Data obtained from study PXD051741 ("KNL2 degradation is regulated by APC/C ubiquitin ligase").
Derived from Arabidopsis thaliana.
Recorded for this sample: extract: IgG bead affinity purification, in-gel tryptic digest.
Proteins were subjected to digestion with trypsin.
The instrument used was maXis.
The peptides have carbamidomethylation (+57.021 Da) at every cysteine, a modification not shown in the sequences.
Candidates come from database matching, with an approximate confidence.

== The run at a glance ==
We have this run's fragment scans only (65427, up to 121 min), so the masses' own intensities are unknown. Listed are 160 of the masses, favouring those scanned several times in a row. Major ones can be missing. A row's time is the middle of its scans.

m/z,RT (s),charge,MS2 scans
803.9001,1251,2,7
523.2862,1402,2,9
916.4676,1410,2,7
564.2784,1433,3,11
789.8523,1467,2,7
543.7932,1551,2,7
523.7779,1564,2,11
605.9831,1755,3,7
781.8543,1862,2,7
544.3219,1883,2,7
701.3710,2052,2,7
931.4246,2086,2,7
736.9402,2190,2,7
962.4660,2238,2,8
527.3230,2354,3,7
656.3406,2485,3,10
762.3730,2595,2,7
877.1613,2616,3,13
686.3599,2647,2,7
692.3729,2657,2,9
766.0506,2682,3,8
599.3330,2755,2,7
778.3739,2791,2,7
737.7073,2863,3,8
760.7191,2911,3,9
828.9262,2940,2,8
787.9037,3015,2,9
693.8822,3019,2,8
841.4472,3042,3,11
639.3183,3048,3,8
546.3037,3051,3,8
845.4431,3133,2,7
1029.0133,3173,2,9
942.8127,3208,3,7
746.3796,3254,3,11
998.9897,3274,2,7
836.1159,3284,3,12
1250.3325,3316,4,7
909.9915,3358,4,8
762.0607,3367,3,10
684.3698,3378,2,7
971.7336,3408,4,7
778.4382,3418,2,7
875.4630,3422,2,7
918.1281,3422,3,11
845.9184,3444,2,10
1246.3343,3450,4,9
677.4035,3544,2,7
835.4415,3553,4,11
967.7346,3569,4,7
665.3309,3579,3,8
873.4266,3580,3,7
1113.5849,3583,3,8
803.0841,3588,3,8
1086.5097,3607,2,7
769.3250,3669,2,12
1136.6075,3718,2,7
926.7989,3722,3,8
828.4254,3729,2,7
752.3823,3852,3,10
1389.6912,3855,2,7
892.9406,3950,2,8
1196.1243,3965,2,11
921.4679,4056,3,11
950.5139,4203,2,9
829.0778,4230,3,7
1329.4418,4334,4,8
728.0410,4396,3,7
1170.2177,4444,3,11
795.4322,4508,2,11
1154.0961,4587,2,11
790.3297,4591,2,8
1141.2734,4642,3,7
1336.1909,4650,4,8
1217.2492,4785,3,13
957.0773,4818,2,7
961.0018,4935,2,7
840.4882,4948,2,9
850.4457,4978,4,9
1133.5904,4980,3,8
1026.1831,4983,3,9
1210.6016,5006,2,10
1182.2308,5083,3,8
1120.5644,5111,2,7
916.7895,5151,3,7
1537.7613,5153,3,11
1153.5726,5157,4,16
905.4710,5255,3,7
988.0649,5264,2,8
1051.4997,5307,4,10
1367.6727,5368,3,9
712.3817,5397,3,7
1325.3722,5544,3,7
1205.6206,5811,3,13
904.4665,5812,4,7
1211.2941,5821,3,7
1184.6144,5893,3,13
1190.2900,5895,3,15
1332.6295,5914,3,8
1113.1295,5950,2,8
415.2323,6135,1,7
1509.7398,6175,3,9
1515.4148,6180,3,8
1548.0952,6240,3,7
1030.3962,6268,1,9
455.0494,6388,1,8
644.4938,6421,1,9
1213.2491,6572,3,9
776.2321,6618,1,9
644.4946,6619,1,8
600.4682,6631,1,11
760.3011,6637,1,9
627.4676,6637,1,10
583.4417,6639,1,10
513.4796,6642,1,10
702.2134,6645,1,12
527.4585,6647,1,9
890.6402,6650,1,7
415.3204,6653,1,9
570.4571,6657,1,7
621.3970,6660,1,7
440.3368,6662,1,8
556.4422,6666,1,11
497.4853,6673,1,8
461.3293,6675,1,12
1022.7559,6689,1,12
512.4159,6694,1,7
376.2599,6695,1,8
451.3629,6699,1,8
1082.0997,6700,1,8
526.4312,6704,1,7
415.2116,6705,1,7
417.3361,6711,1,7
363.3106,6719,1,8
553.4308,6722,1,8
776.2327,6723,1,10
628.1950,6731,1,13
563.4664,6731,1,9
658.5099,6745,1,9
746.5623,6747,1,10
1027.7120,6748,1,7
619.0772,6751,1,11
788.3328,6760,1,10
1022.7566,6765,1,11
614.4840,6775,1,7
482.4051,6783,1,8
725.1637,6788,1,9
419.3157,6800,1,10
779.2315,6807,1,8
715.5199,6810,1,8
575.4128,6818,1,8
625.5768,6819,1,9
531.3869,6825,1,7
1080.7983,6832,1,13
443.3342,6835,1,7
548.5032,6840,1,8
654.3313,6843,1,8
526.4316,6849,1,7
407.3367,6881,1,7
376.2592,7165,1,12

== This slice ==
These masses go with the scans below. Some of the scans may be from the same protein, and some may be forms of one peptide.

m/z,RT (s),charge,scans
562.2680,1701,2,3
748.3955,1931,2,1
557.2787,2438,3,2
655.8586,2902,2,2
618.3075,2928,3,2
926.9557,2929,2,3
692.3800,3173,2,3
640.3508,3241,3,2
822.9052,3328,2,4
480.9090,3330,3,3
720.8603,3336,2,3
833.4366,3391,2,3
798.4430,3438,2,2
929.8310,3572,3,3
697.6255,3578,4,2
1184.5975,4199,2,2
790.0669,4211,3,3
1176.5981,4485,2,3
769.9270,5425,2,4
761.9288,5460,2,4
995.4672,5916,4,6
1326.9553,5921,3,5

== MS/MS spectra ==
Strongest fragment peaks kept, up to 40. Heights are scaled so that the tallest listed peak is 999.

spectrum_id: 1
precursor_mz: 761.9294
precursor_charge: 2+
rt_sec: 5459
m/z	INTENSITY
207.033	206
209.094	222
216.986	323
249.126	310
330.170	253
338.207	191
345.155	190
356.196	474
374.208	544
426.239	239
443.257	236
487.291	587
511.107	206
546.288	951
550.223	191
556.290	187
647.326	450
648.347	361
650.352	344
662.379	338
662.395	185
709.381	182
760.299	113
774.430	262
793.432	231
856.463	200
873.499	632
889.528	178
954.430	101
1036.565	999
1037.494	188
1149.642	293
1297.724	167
Shortlist:
- [Delta:H(2)C(2)]-LSFLYLITGNLDK	0.40
Explained peaks:
| m/z | ion |
|---|---|
| 546.288 | y5 |
| 647.326 | y6 |
| 873.499 | y8 |
| 1036.565 | y9 |
| 1149.642 | y10 |
| 374.208 | b3 |
| 487.291 | b4 |
| 650.352 | b5 |
| 856.463 | y8-NH3 |
| 356.196 | b3-H2O |

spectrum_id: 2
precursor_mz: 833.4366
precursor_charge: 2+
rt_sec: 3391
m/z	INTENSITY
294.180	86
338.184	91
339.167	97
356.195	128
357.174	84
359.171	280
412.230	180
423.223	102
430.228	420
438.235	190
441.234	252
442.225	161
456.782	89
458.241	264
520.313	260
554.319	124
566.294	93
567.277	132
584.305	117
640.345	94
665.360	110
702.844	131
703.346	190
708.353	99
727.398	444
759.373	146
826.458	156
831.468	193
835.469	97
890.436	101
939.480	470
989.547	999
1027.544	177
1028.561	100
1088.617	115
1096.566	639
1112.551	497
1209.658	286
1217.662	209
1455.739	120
Shortlist:
- [Delta:H(2)C(2)]-LATELGDNVPSLPEGK	0.35
Explained peaks:
| m/z | ion |
|---|---|
| 430.228 | y4 |
| 727.398 | y7 |
| 826.458 | y8 |
| 1112.551 | y11 |
| 1455.739 | y14 |
| 441.234 | b4 |
| 554.319 | b5 |
| 939.480 | b9 |
| 294.180 | b3-H2O |
| 423.223 | b4-H2O |
| 708.353 | b7-H2O |

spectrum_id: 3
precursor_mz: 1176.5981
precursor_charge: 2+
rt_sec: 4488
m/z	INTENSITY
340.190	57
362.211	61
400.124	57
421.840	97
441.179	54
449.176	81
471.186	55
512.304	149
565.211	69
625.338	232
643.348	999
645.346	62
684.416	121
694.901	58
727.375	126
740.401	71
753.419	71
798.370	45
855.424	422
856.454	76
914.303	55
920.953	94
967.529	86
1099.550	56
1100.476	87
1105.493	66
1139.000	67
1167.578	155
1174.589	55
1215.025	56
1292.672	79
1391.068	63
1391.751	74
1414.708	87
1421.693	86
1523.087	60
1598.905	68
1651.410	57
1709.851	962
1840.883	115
Shortlist:
- TPSLLMPPTPIMCGGDWPLLR	0.90
Explained peaks:
| m/z | ion |
|---|---|
| 684.416 | y5 |
| 856.454 | y7 |
| 1414.708 | y12 |
| 1709.851 | y15 |
| 855.424 | y15(2+) |
| 1840.883 | y16 |
| 920.953 | y16(2+) |
| 512.304 | b5 |
| 643.348 | b6 |
| 740.401 | b7 |
| 625.338 | b6-H2O |
| 1421.693 | b13-H2O |
| 1167.578 | p-H2O(2+) |

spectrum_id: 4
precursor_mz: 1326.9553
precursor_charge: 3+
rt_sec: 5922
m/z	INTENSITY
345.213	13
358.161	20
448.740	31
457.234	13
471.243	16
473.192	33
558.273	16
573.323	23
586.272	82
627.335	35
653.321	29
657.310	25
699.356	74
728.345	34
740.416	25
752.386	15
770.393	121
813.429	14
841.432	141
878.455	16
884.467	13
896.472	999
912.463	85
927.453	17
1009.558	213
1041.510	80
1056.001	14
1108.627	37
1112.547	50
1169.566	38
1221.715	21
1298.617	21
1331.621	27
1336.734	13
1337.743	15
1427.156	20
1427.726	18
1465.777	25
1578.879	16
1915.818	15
Shortlist:
- DIEDILAAAEAGEEENDEEGGWGLEDLVLPPELDTPK	0.99
Explained peaks:
| m/z | ion |
|---|---|
| 345.213 | y3 |
| 573.323 | y5 |
| 896.472 | y8 |
| 448.740 | y8(2+) |
| 1009.558 | y9 |
| 1108.627 | y10 |
| 1221.715 | y11 |
| 1336.734 | y12 |
| 1465.777 | y13 |
| 358.161 | b3 |
| 473.192 | b4 |
| 586.272 | b5 |
| 699.356 | b6 |
| 770.393 | b7 |
| 841.432 | b8 |
| 912.463 | b9 |
| 1041.510 | b10 |
| 1112.547 | b11 |
| 1169.566 | b12 |
| 1298.617 | b13 |
| 878.455 | y8-H2O |
| 752.386 | b7-H2O |
| 558.273 | a5 |
| 884.467 | a9 |
| 471.243 | int(IEDI) |
| 1337.743 | y12 iso1 |

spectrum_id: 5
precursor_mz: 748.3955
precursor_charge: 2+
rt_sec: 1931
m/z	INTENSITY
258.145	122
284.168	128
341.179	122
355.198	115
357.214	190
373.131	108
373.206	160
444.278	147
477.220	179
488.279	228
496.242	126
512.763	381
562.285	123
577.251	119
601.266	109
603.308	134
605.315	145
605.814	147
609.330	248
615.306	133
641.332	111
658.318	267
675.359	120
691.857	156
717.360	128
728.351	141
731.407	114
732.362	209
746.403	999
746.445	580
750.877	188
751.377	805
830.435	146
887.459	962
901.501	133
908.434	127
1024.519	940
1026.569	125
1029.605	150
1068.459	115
Shortlist:
- ITASVHGLNDIAER	0.99
Explained peaks:
| m/z | ion |
|---|---|
| 488.279 | y4 |
| 603.308 | y5 |
| 717.360 | y6 |
| 830.435 | y7 |
| 887.459 | y8 |
| 1024.519 | y9 |
| 512.763 | y9(2+) |
| 605.814 | y11(2+) |
| 641.332 | y12(2+) |
| 691.857 | y13(2+) |
| 373.206 | b4 |
| 609.330 | b6 |
| 355.198 | b4-H2O |
| 496.242 | b10-NH3(2+) |
| 258.145 | int(ASV) |

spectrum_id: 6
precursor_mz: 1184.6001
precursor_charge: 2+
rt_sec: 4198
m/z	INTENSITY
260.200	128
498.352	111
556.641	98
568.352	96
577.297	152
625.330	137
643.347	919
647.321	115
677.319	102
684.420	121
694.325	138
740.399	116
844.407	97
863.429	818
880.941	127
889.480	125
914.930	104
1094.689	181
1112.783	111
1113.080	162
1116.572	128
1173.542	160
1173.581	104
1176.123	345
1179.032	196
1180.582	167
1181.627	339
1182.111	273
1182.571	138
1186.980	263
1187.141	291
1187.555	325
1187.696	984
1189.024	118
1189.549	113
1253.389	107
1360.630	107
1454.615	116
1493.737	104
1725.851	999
Relative to scan 3, this peptide measures about 16.00 Da heavier. Recurring here: scan 3's b6, b7 and y5. Shifted by that mass, divided by the ion's charge: scan 3's y15 to 1725.851, y15(2+) to 863.429.
Shortlist:
- TPSLLMPPTPIM[Oxidation]CGGDWPLLR	0.60
Explained peaks:
| m/z | ion |
|---|---|
| 684.420 | y5 |
| 1725.851 | y15 |
| 863.429 | y15(2+) |
| 643.347 | b6 |
| 740.399 | b7 |
| 625.330 | b6-H2O |

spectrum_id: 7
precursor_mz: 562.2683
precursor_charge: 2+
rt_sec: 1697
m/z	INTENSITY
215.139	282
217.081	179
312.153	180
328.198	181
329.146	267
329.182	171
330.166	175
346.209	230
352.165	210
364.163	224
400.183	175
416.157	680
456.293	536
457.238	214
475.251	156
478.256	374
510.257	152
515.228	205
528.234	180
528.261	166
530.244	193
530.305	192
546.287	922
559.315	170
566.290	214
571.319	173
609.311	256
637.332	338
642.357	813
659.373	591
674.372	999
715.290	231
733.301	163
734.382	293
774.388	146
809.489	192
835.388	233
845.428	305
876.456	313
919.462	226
Shortlist:
- YDHVMSMIK	0.98
Explained peaks:
| m/z | ion |
|---|---|
| 609.311 | y5 |
| 845.428 | y7 |
| 416.157 | b3 |
| 515.228 | b4 |
| 733.301 | b6 |
| 715.290 | b6-H2O |

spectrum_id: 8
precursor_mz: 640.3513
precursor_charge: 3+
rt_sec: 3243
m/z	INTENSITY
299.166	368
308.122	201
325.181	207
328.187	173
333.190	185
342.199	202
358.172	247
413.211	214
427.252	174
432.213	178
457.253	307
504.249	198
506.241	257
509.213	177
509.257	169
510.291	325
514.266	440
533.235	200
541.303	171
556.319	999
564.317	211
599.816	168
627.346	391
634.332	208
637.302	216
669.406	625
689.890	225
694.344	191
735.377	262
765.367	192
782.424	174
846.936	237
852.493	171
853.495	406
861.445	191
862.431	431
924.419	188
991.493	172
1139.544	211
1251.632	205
Shortlist:
- ILENAGHLPLAYITASVH	0.90
Explained peaks:
| m/z | ion |
|---|---|
| 413.211 | y4 |
| 514.266 | y5 |
| 627.346 | y6 |
| 861.445 | y8 |
| 689.890 | y13(2+) |
| 782.424 | y15(2+) |
| 846.936 | y16(2+) |
| 541.303 | b5 |
| 735.377 | b7 |
| 556.319 | b11-H2O(2+) |

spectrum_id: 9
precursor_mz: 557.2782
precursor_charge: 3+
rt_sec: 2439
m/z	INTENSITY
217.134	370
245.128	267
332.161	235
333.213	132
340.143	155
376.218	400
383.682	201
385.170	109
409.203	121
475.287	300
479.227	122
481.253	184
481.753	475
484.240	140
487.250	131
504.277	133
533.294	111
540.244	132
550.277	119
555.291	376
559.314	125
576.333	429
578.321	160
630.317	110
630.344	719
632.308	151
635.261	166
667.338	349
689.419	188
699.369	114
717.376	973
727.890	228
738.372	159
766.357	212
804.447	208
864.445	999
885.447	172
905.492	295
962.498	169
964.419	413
Shortlist:
- QGNSGIVEFAYQQTK	0.90
Explained peaks:
| m/z | ion |
|---|---|
| 376.218 | y3 |
| 504.277 | y4 |
| 667.338 | y5 |
| 738.372 | y6 |
| 885.447 | y7 |
| 487.250 | y4-NH3 |
| 540.244 | b6-NH3 |
Probably co-isolated: ESPAMHITDLTVSAAK/3 at m/z 557.62, with b4 385.170, y5 475.287, y6 576.333, y7 689.419, b7 766.357, y8 804.447, y9 905.492

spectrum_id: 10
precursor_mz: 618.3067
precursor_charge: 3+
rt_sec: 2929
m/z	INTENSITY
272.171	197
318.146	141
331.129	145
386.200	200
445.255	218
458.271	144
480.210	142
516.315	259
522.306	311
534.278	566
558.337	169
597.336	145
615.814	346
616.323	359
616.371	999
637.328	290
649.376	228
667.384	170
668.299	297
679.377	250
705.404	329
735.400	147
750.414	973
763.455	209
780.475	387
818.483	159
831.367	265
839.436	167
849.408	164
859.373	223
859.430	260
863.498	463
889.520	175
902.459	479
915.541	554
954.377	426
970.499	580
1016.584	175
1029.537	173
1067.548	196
Shortlist:
- NSQLCGQAMIAYLQQK	0.90
Explained peaks:
| m/z | ion |
|---|---|
| 516.315 | y4 |
| 679.377 | y5 |
| 750.414 | y6 |
| 863.498 | y7 |
| 859.373 | b8 |
| 386.200 | y3-NH3 |

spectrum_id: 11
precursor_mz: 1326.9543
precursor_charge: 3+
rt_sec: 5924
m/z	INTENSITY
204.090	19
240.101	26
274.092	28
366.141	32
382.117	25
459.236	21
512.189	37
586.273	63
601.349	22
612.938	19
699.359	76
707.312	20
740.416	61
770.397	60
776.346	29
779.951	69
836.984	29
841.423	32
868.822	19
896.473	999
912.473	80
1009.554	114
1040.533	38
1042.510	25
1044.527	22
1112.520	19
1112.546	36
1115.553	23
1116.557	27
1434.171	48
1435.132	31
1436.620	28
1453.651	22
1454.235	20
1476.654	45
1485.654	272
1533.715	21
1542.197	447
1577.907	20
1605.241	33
The same precursor as scan 4 and at about the same time. Recurring here: scan 4's b5, b6, b7, b8, b9, b11, y8 and y9.
Shortlist:
- DIEDILAAAEAGEEENDEEGGWGLEDLVLPPELDTPK	0.60
Explained peaks:
| m/z | ion |
|---|---|
| 896.473 | y8 |
| 1009.554 | y9 |
| 1434.171 | y26(2+) |
| 1605.241 | y30(2+) |
| 586.273 | b5 |
| 699.359 | b6 |
| 770.397 | b7 |
| 841.423 | b8 |
| 912.473 | b9 |
| 1112.546 | b11 |

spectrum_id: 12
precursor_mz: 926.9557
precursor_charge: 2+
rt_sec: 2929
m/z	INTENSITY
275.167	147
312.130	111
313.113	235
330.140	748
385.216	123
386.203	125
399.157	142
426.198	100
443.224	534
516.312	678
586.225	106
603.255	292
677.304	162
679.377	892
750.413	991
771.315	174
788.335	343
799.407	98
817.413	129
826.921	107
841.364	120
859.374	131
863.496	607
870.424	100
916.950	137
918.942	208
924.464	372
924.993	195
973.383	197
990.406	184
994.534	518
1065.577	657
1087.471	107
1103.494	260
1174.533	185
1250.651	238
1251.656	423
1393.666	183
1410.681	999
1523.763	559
The same neutral mass as scan 10, in a different charge state and at about the same time. Shared peaks include that scan's b8, y4, y5, y6 and y7.
Shortlist:
- NSQLCGQAMIAYLQQK	0.99
Explained peaks:
| m/z | ion |
|---|---|
| 275.167 | y2 |
| 516.312 | y4 |
| 679.377 | y5 |
| 750.413 | y6 |
| 863.496 | y7 |
| 994.534 | y8 |
| 1065.577 | y9 |
| 1250.651 | y11 |
| 1410.681 | y12 |
| 1523.763 | y13 |
| 330.140 | b3 |
| 443.224 | b4 |
| 603.255 | b5 |
| 788.335 | b7 |
| 859.374 | b8 |
| 990.406 | b9 |
| 1103.494 | b10 |
| 1174.533 | b11 |
| 385.216 | y3-H2O |
| 386.203 | y3-NH3 |
| 1393.666 | y12-NH3 |
| 312.130 | b3-H2O |
| 313.113 | b3-NH3 |
| 426.198 | b4-NH3 |
| 586.225 | b5-NH3 |
| 771.315 | b7-NH3 |
| 841.364 | b8-H2O |
| 973.383 | b9-NH3 |

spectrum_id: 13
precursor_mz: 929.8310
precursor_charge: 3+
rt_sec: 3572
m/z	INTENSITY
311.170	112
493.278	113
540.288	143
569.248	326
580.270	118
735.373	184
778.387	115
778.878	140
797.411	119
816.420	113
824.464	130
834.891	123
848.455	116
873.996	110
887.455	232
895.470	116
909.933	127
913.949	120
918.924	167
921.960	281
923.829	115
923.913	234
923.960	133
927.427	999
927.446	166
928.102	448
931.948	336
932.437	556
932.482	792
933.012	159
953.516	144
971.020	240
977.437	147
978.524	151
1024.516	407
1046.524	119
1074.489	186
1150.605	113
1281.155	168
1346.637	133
Shortlist:
- ILENAGHLPLAYITASVHGLNDIAER	0.60
Explained peaks:
| m/z | ion |
|---|---|
| 887.455 | y8 |
| 1024.516 | y9 |
| 1281.155 | y24(2+) |
| 735.373 | b7 |
| 848.455 | b8 |
| 1150.605 | b22(2+) |
| 971.020 | b19-NH3(2+) |
| 923.829 | p-H2O(3+) |

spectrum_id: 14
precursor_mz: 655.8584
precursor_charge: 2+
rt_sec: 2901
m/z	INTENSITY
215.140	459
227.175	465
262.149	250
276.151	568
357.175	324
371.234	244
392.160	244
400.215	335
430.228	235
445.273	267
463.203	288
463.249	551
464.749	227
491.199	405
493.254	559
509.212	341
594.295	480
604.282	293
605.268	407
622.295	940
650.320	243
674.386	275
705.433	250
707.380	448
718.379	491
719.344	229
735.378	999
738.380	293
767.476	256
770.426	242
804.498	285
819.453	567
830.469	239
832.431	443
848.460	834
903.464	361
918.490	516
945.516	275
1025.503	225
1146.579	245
Shortlist:
- ILENAGHLPLAY	0.75
Explained peaks:
| m/z | ion |
|---|---|
| 463.249 | y4 |
| 770.426 | y7 |
| 227.175 | b2 |
| 735.378 | b7 |
| 848.460 | b8 |
| 945.516 | b9 |
| 464.749 | b9-NH3(2+) |
| 707.380 | a7 |
| 357.175 | int(LEN) |

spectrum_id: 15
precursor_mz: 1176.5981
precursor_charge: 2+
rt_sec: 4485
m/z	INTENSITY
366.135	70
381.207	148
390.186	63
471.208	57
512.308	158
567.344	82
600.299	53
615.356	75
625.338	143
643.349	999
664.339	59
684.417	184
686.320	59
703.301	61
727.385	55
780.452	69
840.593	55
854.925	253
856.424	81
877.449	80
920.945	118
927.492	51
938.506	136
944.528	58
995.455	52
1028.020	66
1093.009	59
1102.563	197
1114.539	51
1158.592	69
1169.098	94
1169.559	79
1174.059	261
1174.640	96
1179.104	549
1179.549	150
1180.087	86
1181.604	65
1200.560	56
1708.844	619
Same precursor as scan 3 and at about the same time. Shared peaks include scan 3's b5, b6, y5 and y16(2+).
Shortlist:
- TPSLLMPPTPIMCGGDWPLLR	0.60
Explained peaks:
| m/z | ion |
|---|---|
| 684.417 | y5 |
| 920.945 | y16(2+) |
| 512.308 | b5 |
| 643.349 | b6 |
| 938.506 | b9 |
| 381.207 | b4-H2O |
| 625.338 | b6-H2O |
| 615.356 | a6 |

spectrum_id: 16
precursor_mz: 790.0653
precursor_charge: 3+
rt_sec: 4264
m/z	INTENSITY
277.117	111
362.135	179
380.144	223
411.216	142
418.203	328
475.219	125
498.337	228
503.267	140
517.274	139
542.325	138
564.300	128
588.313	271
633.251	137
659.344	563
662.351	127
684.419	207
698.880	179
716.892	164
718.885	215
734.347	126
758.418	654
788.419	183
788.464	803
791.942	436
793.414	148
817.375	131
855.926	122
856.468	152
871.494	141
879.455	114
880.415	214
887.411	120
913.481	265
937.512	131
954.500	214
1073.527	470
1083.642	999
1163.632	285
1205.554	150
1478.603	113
Against scan 3, this peptide measures about 15.99 Da heavier. Shared peaks include that scan's y5 and y7. Moved by the same mass: scan 3's b6 to 659.344.
Shortlist:
- TPSLLM[Oxidation]PPTPIMCGGDWPLLR	0.90
Explained peaks:
| m/z | ion |
|---|---|
| 498.337 | y4 |
| 684.419 | y5 |
| 856.468 | y7 |
| 913.481 | y8 |
| 1073.527 | y9 |
| 659.344 | b6 |
| 954.500 | b9 |

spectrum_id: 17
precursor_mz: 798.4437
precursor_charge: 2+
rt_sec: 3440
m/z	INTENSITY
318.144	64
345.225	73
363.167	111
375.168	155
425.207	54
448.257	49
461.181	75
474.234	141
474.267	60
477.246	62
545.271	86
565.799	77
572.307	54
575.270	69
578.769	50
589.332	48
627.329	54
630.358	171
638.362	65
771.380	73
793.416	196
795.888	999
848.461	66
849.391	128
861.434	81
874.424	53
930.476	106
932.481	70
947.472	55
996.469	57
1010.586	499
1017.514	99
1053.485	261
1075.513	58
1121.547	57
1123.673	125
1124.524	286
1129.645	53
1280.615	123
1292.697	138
Shortlist:
- ILENAGHLPLAYITA	0.60
Explained peaks:
| m/z | ion |
|---|---|
| 848.461 | b8 |
| 1129.645 | b11 |
| 1292.697 | b12 |

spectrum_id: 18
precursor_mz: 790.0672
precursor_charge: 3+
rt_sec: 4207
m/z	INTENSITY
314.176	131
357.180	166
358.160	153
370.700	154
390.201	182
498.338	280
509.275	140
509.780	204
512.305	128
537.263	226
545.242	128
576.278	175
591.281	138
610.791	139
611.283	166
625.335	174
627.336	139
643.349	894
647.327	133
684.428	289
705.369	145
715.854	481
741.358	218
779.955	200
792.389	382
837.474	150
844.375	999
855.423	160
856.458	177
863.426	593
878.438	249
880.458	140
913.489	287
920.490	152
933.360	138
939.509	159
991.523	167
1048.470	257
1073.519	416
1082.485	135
The same precursor as scan 16. A modification may sit on another residue here, which would move the fragments between the two sites. The peaks in common include that scan's y4, y5, y7, y8 and y9.
Shortlist:
- TPSLLMPPTPIM[Oxidation]CGGDWPLLR	0.90
Explained peaks:
| m/z | ion |
|---|---|
| 498.338 | y4 |
| 684.428 | y5 |
| 856.458 | y7 |
| 913.489 | y8 |
| 1073.519 | y9 |
| 537.263 | y9(2+) |
| 610.791 | y10(2+) |
| 715.854 | y12(2+) |
| 863.426 | y15(2+) |
| 512.305 | b5 |
| 643.349 | b6 |
| 625.335 | b6-H2O |
| 920.490 | b9-H2O |

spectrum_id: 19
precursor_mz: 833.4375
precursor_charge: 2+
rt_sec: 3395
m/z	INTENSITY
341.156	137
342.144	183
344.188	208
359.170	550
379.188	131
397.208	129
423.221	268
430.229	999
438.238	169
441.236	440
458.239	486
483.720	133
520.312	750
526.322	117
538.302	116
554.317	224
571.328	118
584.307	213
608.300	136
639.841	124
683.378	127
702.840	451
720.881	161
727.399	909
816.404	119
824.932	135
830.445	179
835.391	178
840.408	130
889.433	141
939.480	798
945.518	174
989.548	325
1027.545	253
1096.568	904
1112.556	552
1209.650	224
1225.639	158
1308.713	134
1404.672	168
Shortlist:
- [Delta:H(2)C(2)]-LATELGDNVPSLPEGK	0.35
Explained peaks:
| m/z | ion |
|---|---|
| 430.229 | y4 |
| 727.399 | y7 |
| 1112.556 | y11 |
| 1225.639 | y12 |
| 441.236 | b4 |
| 554.317 | b5 |
| 840.408 | b8 |
| 939.480 | b9 |
| 423.221 | b4-H2O |
| 526.322 | a5 |
| 824.932 | p-NH3(2+) |
| 397.208 | int(LPEG) |

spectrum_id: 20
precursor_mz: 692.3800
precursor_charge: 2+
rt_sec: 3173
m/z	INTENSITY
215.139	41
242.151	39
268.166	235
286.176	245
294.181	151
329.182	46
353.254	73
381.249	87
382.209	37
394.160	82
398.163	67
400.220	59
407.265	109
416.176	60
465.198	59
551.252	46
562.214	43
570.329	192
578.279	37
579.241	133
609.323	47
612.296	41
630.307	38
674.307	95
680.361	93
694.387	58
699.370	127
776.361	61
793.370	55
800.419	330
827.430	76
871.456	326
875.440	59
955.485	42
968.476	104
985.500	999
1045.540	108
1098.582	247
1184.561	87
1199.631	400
Shortlist:
- AITINATEYIFK	0.99
Explained peaks:
| m/z | ion |
|---|---|
| 294.181 | y2 |
| 407.265 | y3 |
| 570.329 | y4 |
| 699.370 | y5 |
| 800.419 | y6 |
| 871.456 | y7 |
| 985.500 | y8 |
| 1098.582 | y9 |
| 1199.631 | y10 |
| 286.176 | b3 |
| 968.476 | y8-NH3 |
| 268.166 | b3-H2O |
| 381.249 | b4-H2O |
| 215.139 | int(IT) |
| 329.182 | int(TIN) |
| 394.160 | int(TEY) |
| 400.220 | int(TINA) |
| 416.176 | int(NATE) |
| 465.198 | int(ATEY) |

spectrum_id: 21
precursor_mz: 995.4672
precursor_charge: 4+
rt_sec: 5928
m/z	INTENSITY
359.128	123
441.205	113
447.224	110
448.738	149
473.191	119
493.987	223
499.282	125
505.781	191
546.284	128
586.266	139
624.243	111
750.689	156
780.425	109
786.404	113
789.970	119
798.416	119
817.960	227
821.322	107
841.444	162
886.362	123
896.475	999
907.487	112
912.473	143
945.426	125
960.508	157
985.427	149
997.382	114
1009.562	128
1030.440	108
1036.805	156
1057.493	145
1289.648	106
Same neutral mass as scan 4, at another charge and at about the same time. The peaks in common include scan 4's b4, b5, b8, b9, y8, y8(2+) and y9.
Shortlist:
- DIEDILAAAEAGEEENDEEGGWGLEDLVLPPELDTPK	0.60
Explained peaks:
| m/z | ion |
|---|---|
| 896.475 | y8 |
| 448.738 | y8(2+) |
| 1009.562 | y9 |
| 473.191 | b4 |
| 586.266 | b5 |
| 841.444 | b8 |
| 912.473 | b9 |

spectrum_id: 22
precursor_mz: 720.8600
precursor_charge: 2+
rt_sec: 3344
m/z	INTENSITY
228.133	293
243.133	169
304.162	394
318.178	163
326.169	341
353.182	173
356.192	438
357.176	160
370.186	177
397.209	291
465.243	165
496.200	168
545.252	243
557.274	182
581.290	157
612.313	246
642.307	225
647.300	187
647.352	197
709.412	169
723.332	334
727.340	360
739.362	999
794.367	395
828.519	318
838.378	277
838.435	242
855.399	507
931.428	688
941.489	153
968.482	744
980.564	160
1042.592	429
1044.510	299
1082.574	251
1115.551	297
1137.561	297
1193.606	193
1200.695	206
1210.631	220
Shortlist:
- PEVALHFVEDER	0.99
Explained peaks:
| m/z | ion |
|---|---|
| 304.162 | y2 |
| 647.300 | y5 |
| 794.367 | y6 |
| 931.428 | y7 |
| 1044.510 | y8 |
| 1115.551 | y9 |
| 326.169 | b3 |
| 397.209 | b4 |
| 647.352 | b6 |
| 1137.561 | b10 |

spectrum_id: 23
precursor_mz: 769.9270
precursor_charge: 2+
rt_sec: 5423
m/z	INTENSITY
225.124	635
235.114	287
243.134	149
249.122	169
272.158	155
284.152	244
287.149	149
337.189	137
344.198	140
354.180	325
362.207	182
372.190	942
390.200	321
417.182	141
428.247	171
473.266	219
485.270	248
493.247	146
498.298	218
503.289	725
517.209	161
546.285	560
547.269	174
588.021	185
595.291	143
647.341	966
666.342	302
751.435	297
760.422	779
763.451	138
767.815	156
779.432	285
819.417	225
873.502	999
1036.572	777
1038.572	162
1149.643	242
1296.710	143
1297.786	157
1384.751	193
Shortlist:
- [Acetyl]-LSFLYLITGNLDK	0.90
Explained peaks:
| m/z | ion |
|---|---|
| 546.285 | y5 |
| 647.341 | y6 |
| 760.422 | y7 |
| 873.502 | y8 |
| 1036.572 | y9 |
| 1149.643 | y10 |
| 1296.710 | y11 |
| 243.134 | b2 |
| 390.200 | b3 |
| 503.289 | b4 |
| 666.342 | b5 |
| 779.432 | b6 |
| 428.247 | y8-H2O(2+) |
| 225.124 | b2-H2O |
| 372.190 | b3-H2O |
| 485.270 | b4-H2O |
| 362.207 | a3 |
| 751.435 | a6 |
| 272.158 | int(ITG) |

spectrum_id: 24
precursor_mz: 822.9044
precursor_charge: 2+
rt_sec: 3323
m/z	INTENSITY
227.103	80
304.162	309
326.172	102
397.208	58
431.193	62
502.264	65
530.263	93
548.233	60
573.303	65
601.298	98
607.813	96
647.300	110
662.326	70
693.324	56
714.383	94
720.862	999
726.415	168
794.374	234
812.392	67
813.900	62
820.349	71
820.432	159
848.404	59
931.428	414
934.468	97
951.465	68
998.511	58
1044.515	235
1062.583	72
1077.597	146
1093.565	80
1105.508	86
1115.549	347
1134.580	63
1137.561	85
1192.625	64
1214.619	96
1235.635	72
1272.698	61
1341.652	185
Compared with scan 22, this peptide measures about 204.09 Da heavier. Recurring here: scan 22's y2, y5, y6, y7, y8 and y9. Shifted by that mass: scan 22's b3 to 530.263 (b5 here), b4 to 601.298 (b6 here), b10 to 1341.652 (b12 here).
Shortlist:
- GFPEVALHFVEDER	0.99
Explained peaks:
| m/z | ion |
|---|---|
| 304.162 | y2 |
| 548.233 | y4 |
| 647.300 | y5 |
| 794.374 | y6 |
| 931.428 | y7 |
| 1044.515 | y8 |
| 1115.549 | y9 |
| 1214.619 | y10 |
| 607.813 | y10(2+) |
| 720.862 | y12(2+) |
| 431.193 | b4 |
| 530.263 | b5 |
| 601.298 | b6 |
| 714.383 | b7 |
| 998.511 | b9 |
| 1341.652 | b12 |
| 662.326 | b12-H2O(2+) |
| 502.264 | a5 |
| 573.303 | a6 |
| 813.900 | p-H2O(2+) |
| 227.103 | int(PE) |
| 326.172 | int(PEV) |
| 397.208 | int(PEVA) |

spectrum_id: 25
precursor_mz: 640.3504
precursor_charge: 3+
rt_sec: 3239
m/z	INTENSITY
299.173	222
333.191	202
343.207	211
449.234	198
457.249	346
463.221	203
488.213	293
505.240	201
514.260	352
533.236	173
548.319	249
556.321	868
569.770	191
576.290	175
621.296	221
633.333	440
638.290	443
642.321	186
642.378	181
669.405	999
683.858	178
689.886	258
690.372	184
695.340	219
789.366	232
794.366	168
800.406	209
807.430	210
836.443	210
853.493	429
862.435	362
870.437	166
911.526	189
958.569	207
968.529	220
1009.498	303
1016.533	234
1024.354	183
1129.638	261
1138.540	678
Shortlist:
- ILENAGHLPLAYITASVH	0.40
Explained peaks:
| m/z | ion |
|---|---|
| 514.260 | y5 |
| 689.886 | y13(2+) |
| 1129.638 | b11 |
| 556.321 | b11-H2O(2+) |

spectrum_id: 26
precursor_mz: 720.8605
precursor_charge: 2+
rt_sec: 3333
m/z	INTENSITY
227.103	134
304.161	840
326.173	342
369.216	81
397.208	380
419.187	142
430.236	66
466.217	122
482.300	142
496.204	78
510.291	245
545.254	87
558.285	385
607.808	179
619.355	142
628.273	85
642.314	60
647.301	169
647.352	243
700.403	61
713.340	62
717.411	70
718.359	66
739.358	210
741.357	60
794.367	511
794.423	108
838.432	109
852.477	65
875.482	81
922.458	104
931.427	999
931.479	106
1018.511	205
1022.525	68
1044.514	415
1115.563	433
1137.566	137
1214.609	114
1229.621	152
The same precursor as scan 22 and at about the same time. Shared peaks include scan 22's b6, b10, y2, y5, y6, y7, y8 and y9.
Shortlist:
- PEVALHFVEDER	0.99
Explained peaks:
| m/z | ion |
|---|---|
| 304.161 | y2 |
| 419.187 | y3 |
| 647.301 | y5 |
| 794.367 | y6 |
| 931.427 | y7 |
| 466.217 | y7(2+) |
| 1044.514 | y8 |
| 1115.563 | y9 |
| 558.285 | y9(2+) |
| 1214.609 | y10 |
| 607.808 | y10(2+) |
| 227.103 | b2 |
| 326.173 | b3 |
| 397.208 | b4 |
| 510.291 | b5 |
| 647.352 | b6 |
| 794.423 | b7 |
| 1022.525 | b9 |
| 1137.566 | b10 |
| 875.482 | b8-H2O |
| 369.216 | a4 |
| 482.300 | a5 |
| 619.355 | a6 |

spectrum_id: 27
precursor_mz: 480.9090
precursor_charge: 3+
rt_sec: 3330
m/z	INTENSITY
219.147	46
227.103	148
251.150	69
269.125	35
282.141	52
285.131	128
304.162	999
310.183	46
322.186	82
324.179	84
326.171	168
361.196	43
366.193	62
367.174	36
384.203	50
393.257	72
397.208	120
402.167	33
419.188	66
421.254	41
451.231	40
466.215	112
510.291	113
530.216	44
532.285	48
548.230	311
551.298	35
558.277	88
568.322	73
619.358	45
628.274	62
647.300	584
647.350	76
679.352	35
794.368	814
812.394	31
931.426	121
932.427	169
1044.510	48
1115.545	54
Same neutral mass as scan 22, in a different charge state and at about the same time. Recurring here: scan 22's b4, b6, y2, y5, y6, y7, y8 and y9.
Shortlist:
- PEVALHFVEDER	0.99
Explained peaks:
| m/z | ion |
|---|---|
| 304.162 | y2 |
| 419.188 | y3 |
| 548.230 | y4 |
| 647.300 | y5 |
| 794.368 | y6 |
| 931.426 | y7 |
| 466.215 | y7(2+) |
| 1044.510 | y8 |
| 1115.545 | y9 |
| 558.277 | y9(2+) |
| 227.103 | b2 |
| 326.171 | b3 |
| 397.208 | b4 |
| 510.291 | b5 |
| 647.350 | b6 |
| 324.179 | b6(2+) |
| 530.216 | y4-H2O |
| 619.358 | a6 |
| 251.150 | int(LH) |
| 322.186 | int(ALH) |
| 384.203 | int(HFV) |
| 421.254 | int(VALH) |

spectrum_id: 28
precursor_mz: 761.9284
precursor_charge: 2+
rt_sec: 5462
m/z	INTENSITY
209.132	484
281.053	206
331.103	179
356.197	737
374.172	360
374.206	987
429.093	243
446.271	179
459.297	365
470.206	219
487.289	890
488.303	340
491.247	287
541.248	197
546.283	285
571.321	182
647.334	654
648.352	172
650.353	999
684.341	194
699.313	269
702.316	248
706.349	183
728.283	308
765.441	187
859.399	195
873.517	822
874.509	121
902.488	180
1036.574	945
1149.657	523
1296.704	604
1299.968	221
Compared with scan 23, this peptide measures about 16.00 Da lighter. The peaks in common include scan 23's y5, y6, y8, y9, y10 and y11. Shifted by that mass: scan 23's b3 to 374.206, b4 to 487.289, b5 to 650.353.
Shortlist:
- [Delta:H(2)C(2)]-LSFLYLITGNLDK	0.90
Explained peaks:
| m/z | ion |
|---|---|
| 546.283 | y5 |
| 647.334 | y6 |
| 873.517 | y8 |
| 1036.574 | y9 |
| 1149.657 | y10 |
| 1296.704 | y11 |
| 374.206 | b3 |
| 487.289 | b4 |
| 650.353 | b5 |
| 209.132 | b2-H2O |
| 356.197 | b3-H2O |
| 459.297 | a4 |

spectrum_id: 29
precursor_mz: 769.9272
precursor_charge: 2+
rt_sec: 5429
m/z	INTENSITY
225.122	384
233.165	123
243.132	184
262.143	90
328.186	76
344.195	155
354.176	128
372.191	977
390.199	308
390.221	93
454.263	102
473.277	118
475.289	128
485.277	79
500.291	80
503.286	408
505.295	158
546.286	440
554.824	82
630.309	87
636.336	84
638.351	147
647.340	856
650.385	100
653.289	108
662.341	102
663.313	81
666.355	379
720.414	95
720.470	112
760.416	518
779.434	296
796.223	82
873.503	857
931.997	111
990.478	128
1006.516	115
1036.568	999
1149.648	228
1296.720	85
Same precursor as scan 23 and at about the same time. Shared peaks include that scan's b6, y5, y6, y7, y8, y9, y10 and y11.
Shortlist:
- [Acetyl]-LSFLYLITGNLDK	0.90
Explained peaks:
| m/z | ion |
|---|---|
| 262.143 | y2 |
| 546.286 | y5 |
| 647.340 | y6 |
| 760.416 | y7 |
| 873.503 | y8 |
| 1036.568 | y9 |
| 1149.648 | y10 |
| 1296.720 | y11 |
| 243.132 | b2 |
| 390.199 | b3 |
| 503.286 | b4 |
| 666.355 | b5 |
| 779.434 | b6 |
| 630.309 | y6-NH3 |
| 225.122 | b2-H2O |
| 372.191 | b3-H2O |
| 485.277 | b4-H2O |
| 475.289 | a4 |
| 638.351 | a5 |

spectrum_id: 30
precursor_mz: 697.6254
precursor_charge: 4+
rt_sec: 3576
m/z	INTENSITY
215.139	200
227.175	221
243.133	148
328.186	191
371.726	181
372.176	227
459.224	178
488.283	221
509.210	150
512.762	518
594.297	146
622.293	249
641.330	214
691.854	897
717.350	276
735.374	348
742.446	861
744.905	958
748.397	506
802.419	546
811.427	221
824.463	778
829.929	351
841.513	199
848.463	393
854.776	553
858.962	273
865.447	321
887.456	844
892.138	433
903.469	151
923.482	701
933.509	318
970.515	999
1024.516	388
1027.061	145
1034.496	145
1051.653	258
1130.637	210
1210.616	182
Relative to scan 5, this peptide measures about 1291.70 Da heavier. The peaks in common include that scan's y4, y6, y8, y9, y9(2+), y12(2+) and y13(2+).
Shortlist:
- ILENAGHLPLAYITASVHGLNDIAER	0.99
Explained peaks:
| m/z | ion |
|---|---|
| 488.283 | y4 |
| 717.350 | y6 |
| 887.456 | y8 |
| 1024.516 | y9 |
| 512.762 | y9(2+) |
| 1210.616 | y11 |
| 641.330 | y12(2+) |
| 691.854 | y13(2+) |
| 748.397 | y14(2+) |
| 829.929 | y15(2+) |
| 865.447 | y16(2+) |
| 970.515 | y18(2+) |
| 1027.061 | y19(2+) |
| 811.427 | y23(3+) |
| 892.138 | y25(3+) |
| 227.175 | b2 |
| 735.374 | b7 |
| 848.463 | b8 |
| 215.139 | int(IT) |
| 243.133 | int(LE) |

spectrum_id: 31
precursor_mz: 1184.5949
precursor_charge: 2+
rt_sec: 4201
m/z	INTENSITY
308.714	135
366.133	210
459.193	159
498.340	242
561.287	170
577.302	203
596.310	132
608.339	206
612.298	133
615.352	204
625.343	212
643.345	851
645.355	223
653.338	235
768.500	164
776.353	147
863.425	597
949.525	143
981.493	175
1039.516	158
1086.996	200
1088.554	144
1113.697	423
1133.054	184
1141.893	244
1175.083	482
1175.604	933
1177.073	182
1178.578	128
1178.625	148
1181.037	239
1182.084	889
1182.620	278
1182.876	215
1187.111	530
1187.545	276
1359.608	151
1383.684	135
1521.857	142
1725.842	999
The same neutral mass as scan 18, in a different charge state and at about the same time. Shared peaks include that scan's b6, y4 and y15(2+).
Shortlist:
- TPSLLMPPTPIM[Oxidation]CGGDWPLLR	0.60
Explained peaks:
| m/z | ion |
|---|---|
| 498.340 | y4 |
| 1725.842 | y15 |
| 863.425 | y15(2+) |
| 643.345 | b6 |
| 625.343 | b6-H2O |
| 615.352 | a6 |
| 1175.604 | p-H2O(2+) |

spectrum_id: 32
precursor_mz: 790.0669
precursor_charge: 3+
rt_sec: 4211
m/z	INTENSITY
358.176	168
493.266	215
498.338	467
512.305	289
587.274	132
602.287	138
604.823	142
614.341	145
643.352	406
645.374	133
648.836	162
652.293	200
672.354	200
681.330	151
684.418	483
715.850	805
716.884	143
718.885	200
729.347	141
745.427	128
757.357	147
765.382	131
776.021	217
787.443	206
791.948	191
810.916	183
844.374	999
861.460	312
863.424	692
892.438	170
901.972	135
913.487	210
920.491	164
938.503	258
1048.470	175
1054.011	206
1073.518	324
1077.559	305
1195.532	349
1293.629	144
The same precursor as scan 18 and at about the same time. The peaks in common include that scan's b5, b6, y4, y5, y8, y9, y12(2+) and y15(2+).
Shortlist:
- TPSLLMPPTPIM[Oxidation]CGGDWPLLR	0.90
Explained peaks:
| m/z | ion |
|---|---|
| 498.338 | y4 |
| 684.418 | y5 |
| 913.487 | y8 |
| 1073.518 | y9 |
| 715.850 | y12(2+) |
| 863.424 | y15(2+) |
| 512.305 | b5 |
| 643.352 | b6 |
| 938.503 | b9 |
| 757.357 | y13-H2O(2+) |
| 920.491 | b9-H2O |
| 358.176 | int(PIM[Oxidation]) |

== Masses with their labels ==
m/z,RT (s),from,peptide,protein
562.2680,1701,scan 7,YDHVMSMIK,At1g62020 (or a close relative)
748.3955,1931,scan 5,ITASVHGLNDIAER,At1g62020
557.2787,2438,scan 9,QGNSGIVEFAYQQTK,At1g62020
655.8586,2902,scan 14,ILENAGHLPLAY (uncertain),"At1g62020 (or a close relative), if the peptide is right"
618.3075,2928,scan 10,NSQLCGQAMIAYLQQK,At1g62020 (or a close relative)
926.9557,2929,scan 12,NSQLCGQAMIAYLQQK,At1g62020 (or a close relative)
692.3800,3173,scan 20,AITINATEYIFK,At1g62020 (or a close relative)
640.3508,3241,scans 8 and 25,ILENAGHLPLAYITASVH,At1g62020 (or a close relative)
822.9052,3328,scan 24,GFPEVALHFVEDER,At1g62020 (or a close relative)
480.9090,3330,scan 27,PEVALHFVEDER,At1g62020 (or a close relative)
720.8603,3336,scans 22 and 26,PEVALHFVEDER,At1g62020 (or a close relative)
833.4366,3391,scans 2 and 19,[Delta:H(2)C(2)]-LATELGDNVPSLPEGK (only a guess),"At1g62020, if the peptide is right"
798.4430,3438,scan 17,ILENAGHLPLAYITA (uncertain),"At1g62020 (or a close relative), if the peptide is right"
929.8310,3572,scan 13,ILENAGHLPLAYITASVHGLNDIAER (uncertain),"At1g62020, if the peptide is right"
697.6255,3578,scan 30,ILENAGHLPLAYITASVHGLNDIAER,At1g62020
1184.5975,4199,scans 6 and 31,TPSLLMPPTPIM[Oxidation]CGGDWPLLR (uncertain),"At1g62020, if the peptide is right"
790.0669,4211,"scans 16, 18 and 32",TPSLLMPPTPIM[Oxidation]CGGDWPLLR,At1g62020
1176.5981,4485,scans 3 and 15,TPSLLMPPTPIMCGGDWPLLR,At1g62020
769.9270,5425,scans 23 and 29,[Acetyl]-LSFLYLITGNLDK,At1g62020 (or a close relative)
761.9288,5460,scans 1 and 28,[Delta:H(2)C(2)]-LSFLYLITGNLDK,At1g62020 (or a close relative)
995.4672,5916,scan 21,DIEDILAAAEAGEEENDEEGGWGLEDLVLPPELDTPK (uncertain),"At1g62020, if the peptide is right"
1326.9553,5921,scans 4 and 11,DIEDILAAAEAGEEENDEEGGWGLEDLVLPPELDTPK,At1g62020

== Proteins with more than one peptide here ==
- Scans 3, 4, 5, 7, 8, 9, 10, 12, 16, 18, 20, 22, 23, 24, 26, 27, 28, 29, 30 and 32: 12 peptides of Coatomer subunit alpha-1 (At1g62020, Q94A40). These scans cover residues 591-602, 610-648, 686-700, 705-717, 750-775, 792-812 and 855-891 of its 1216 residues. 7 of the peptides could also come from a close relative. Scans 1, 2, 6, 11, 13, 14, 15, 17, 19, 21, 25 and 31 may belong here too.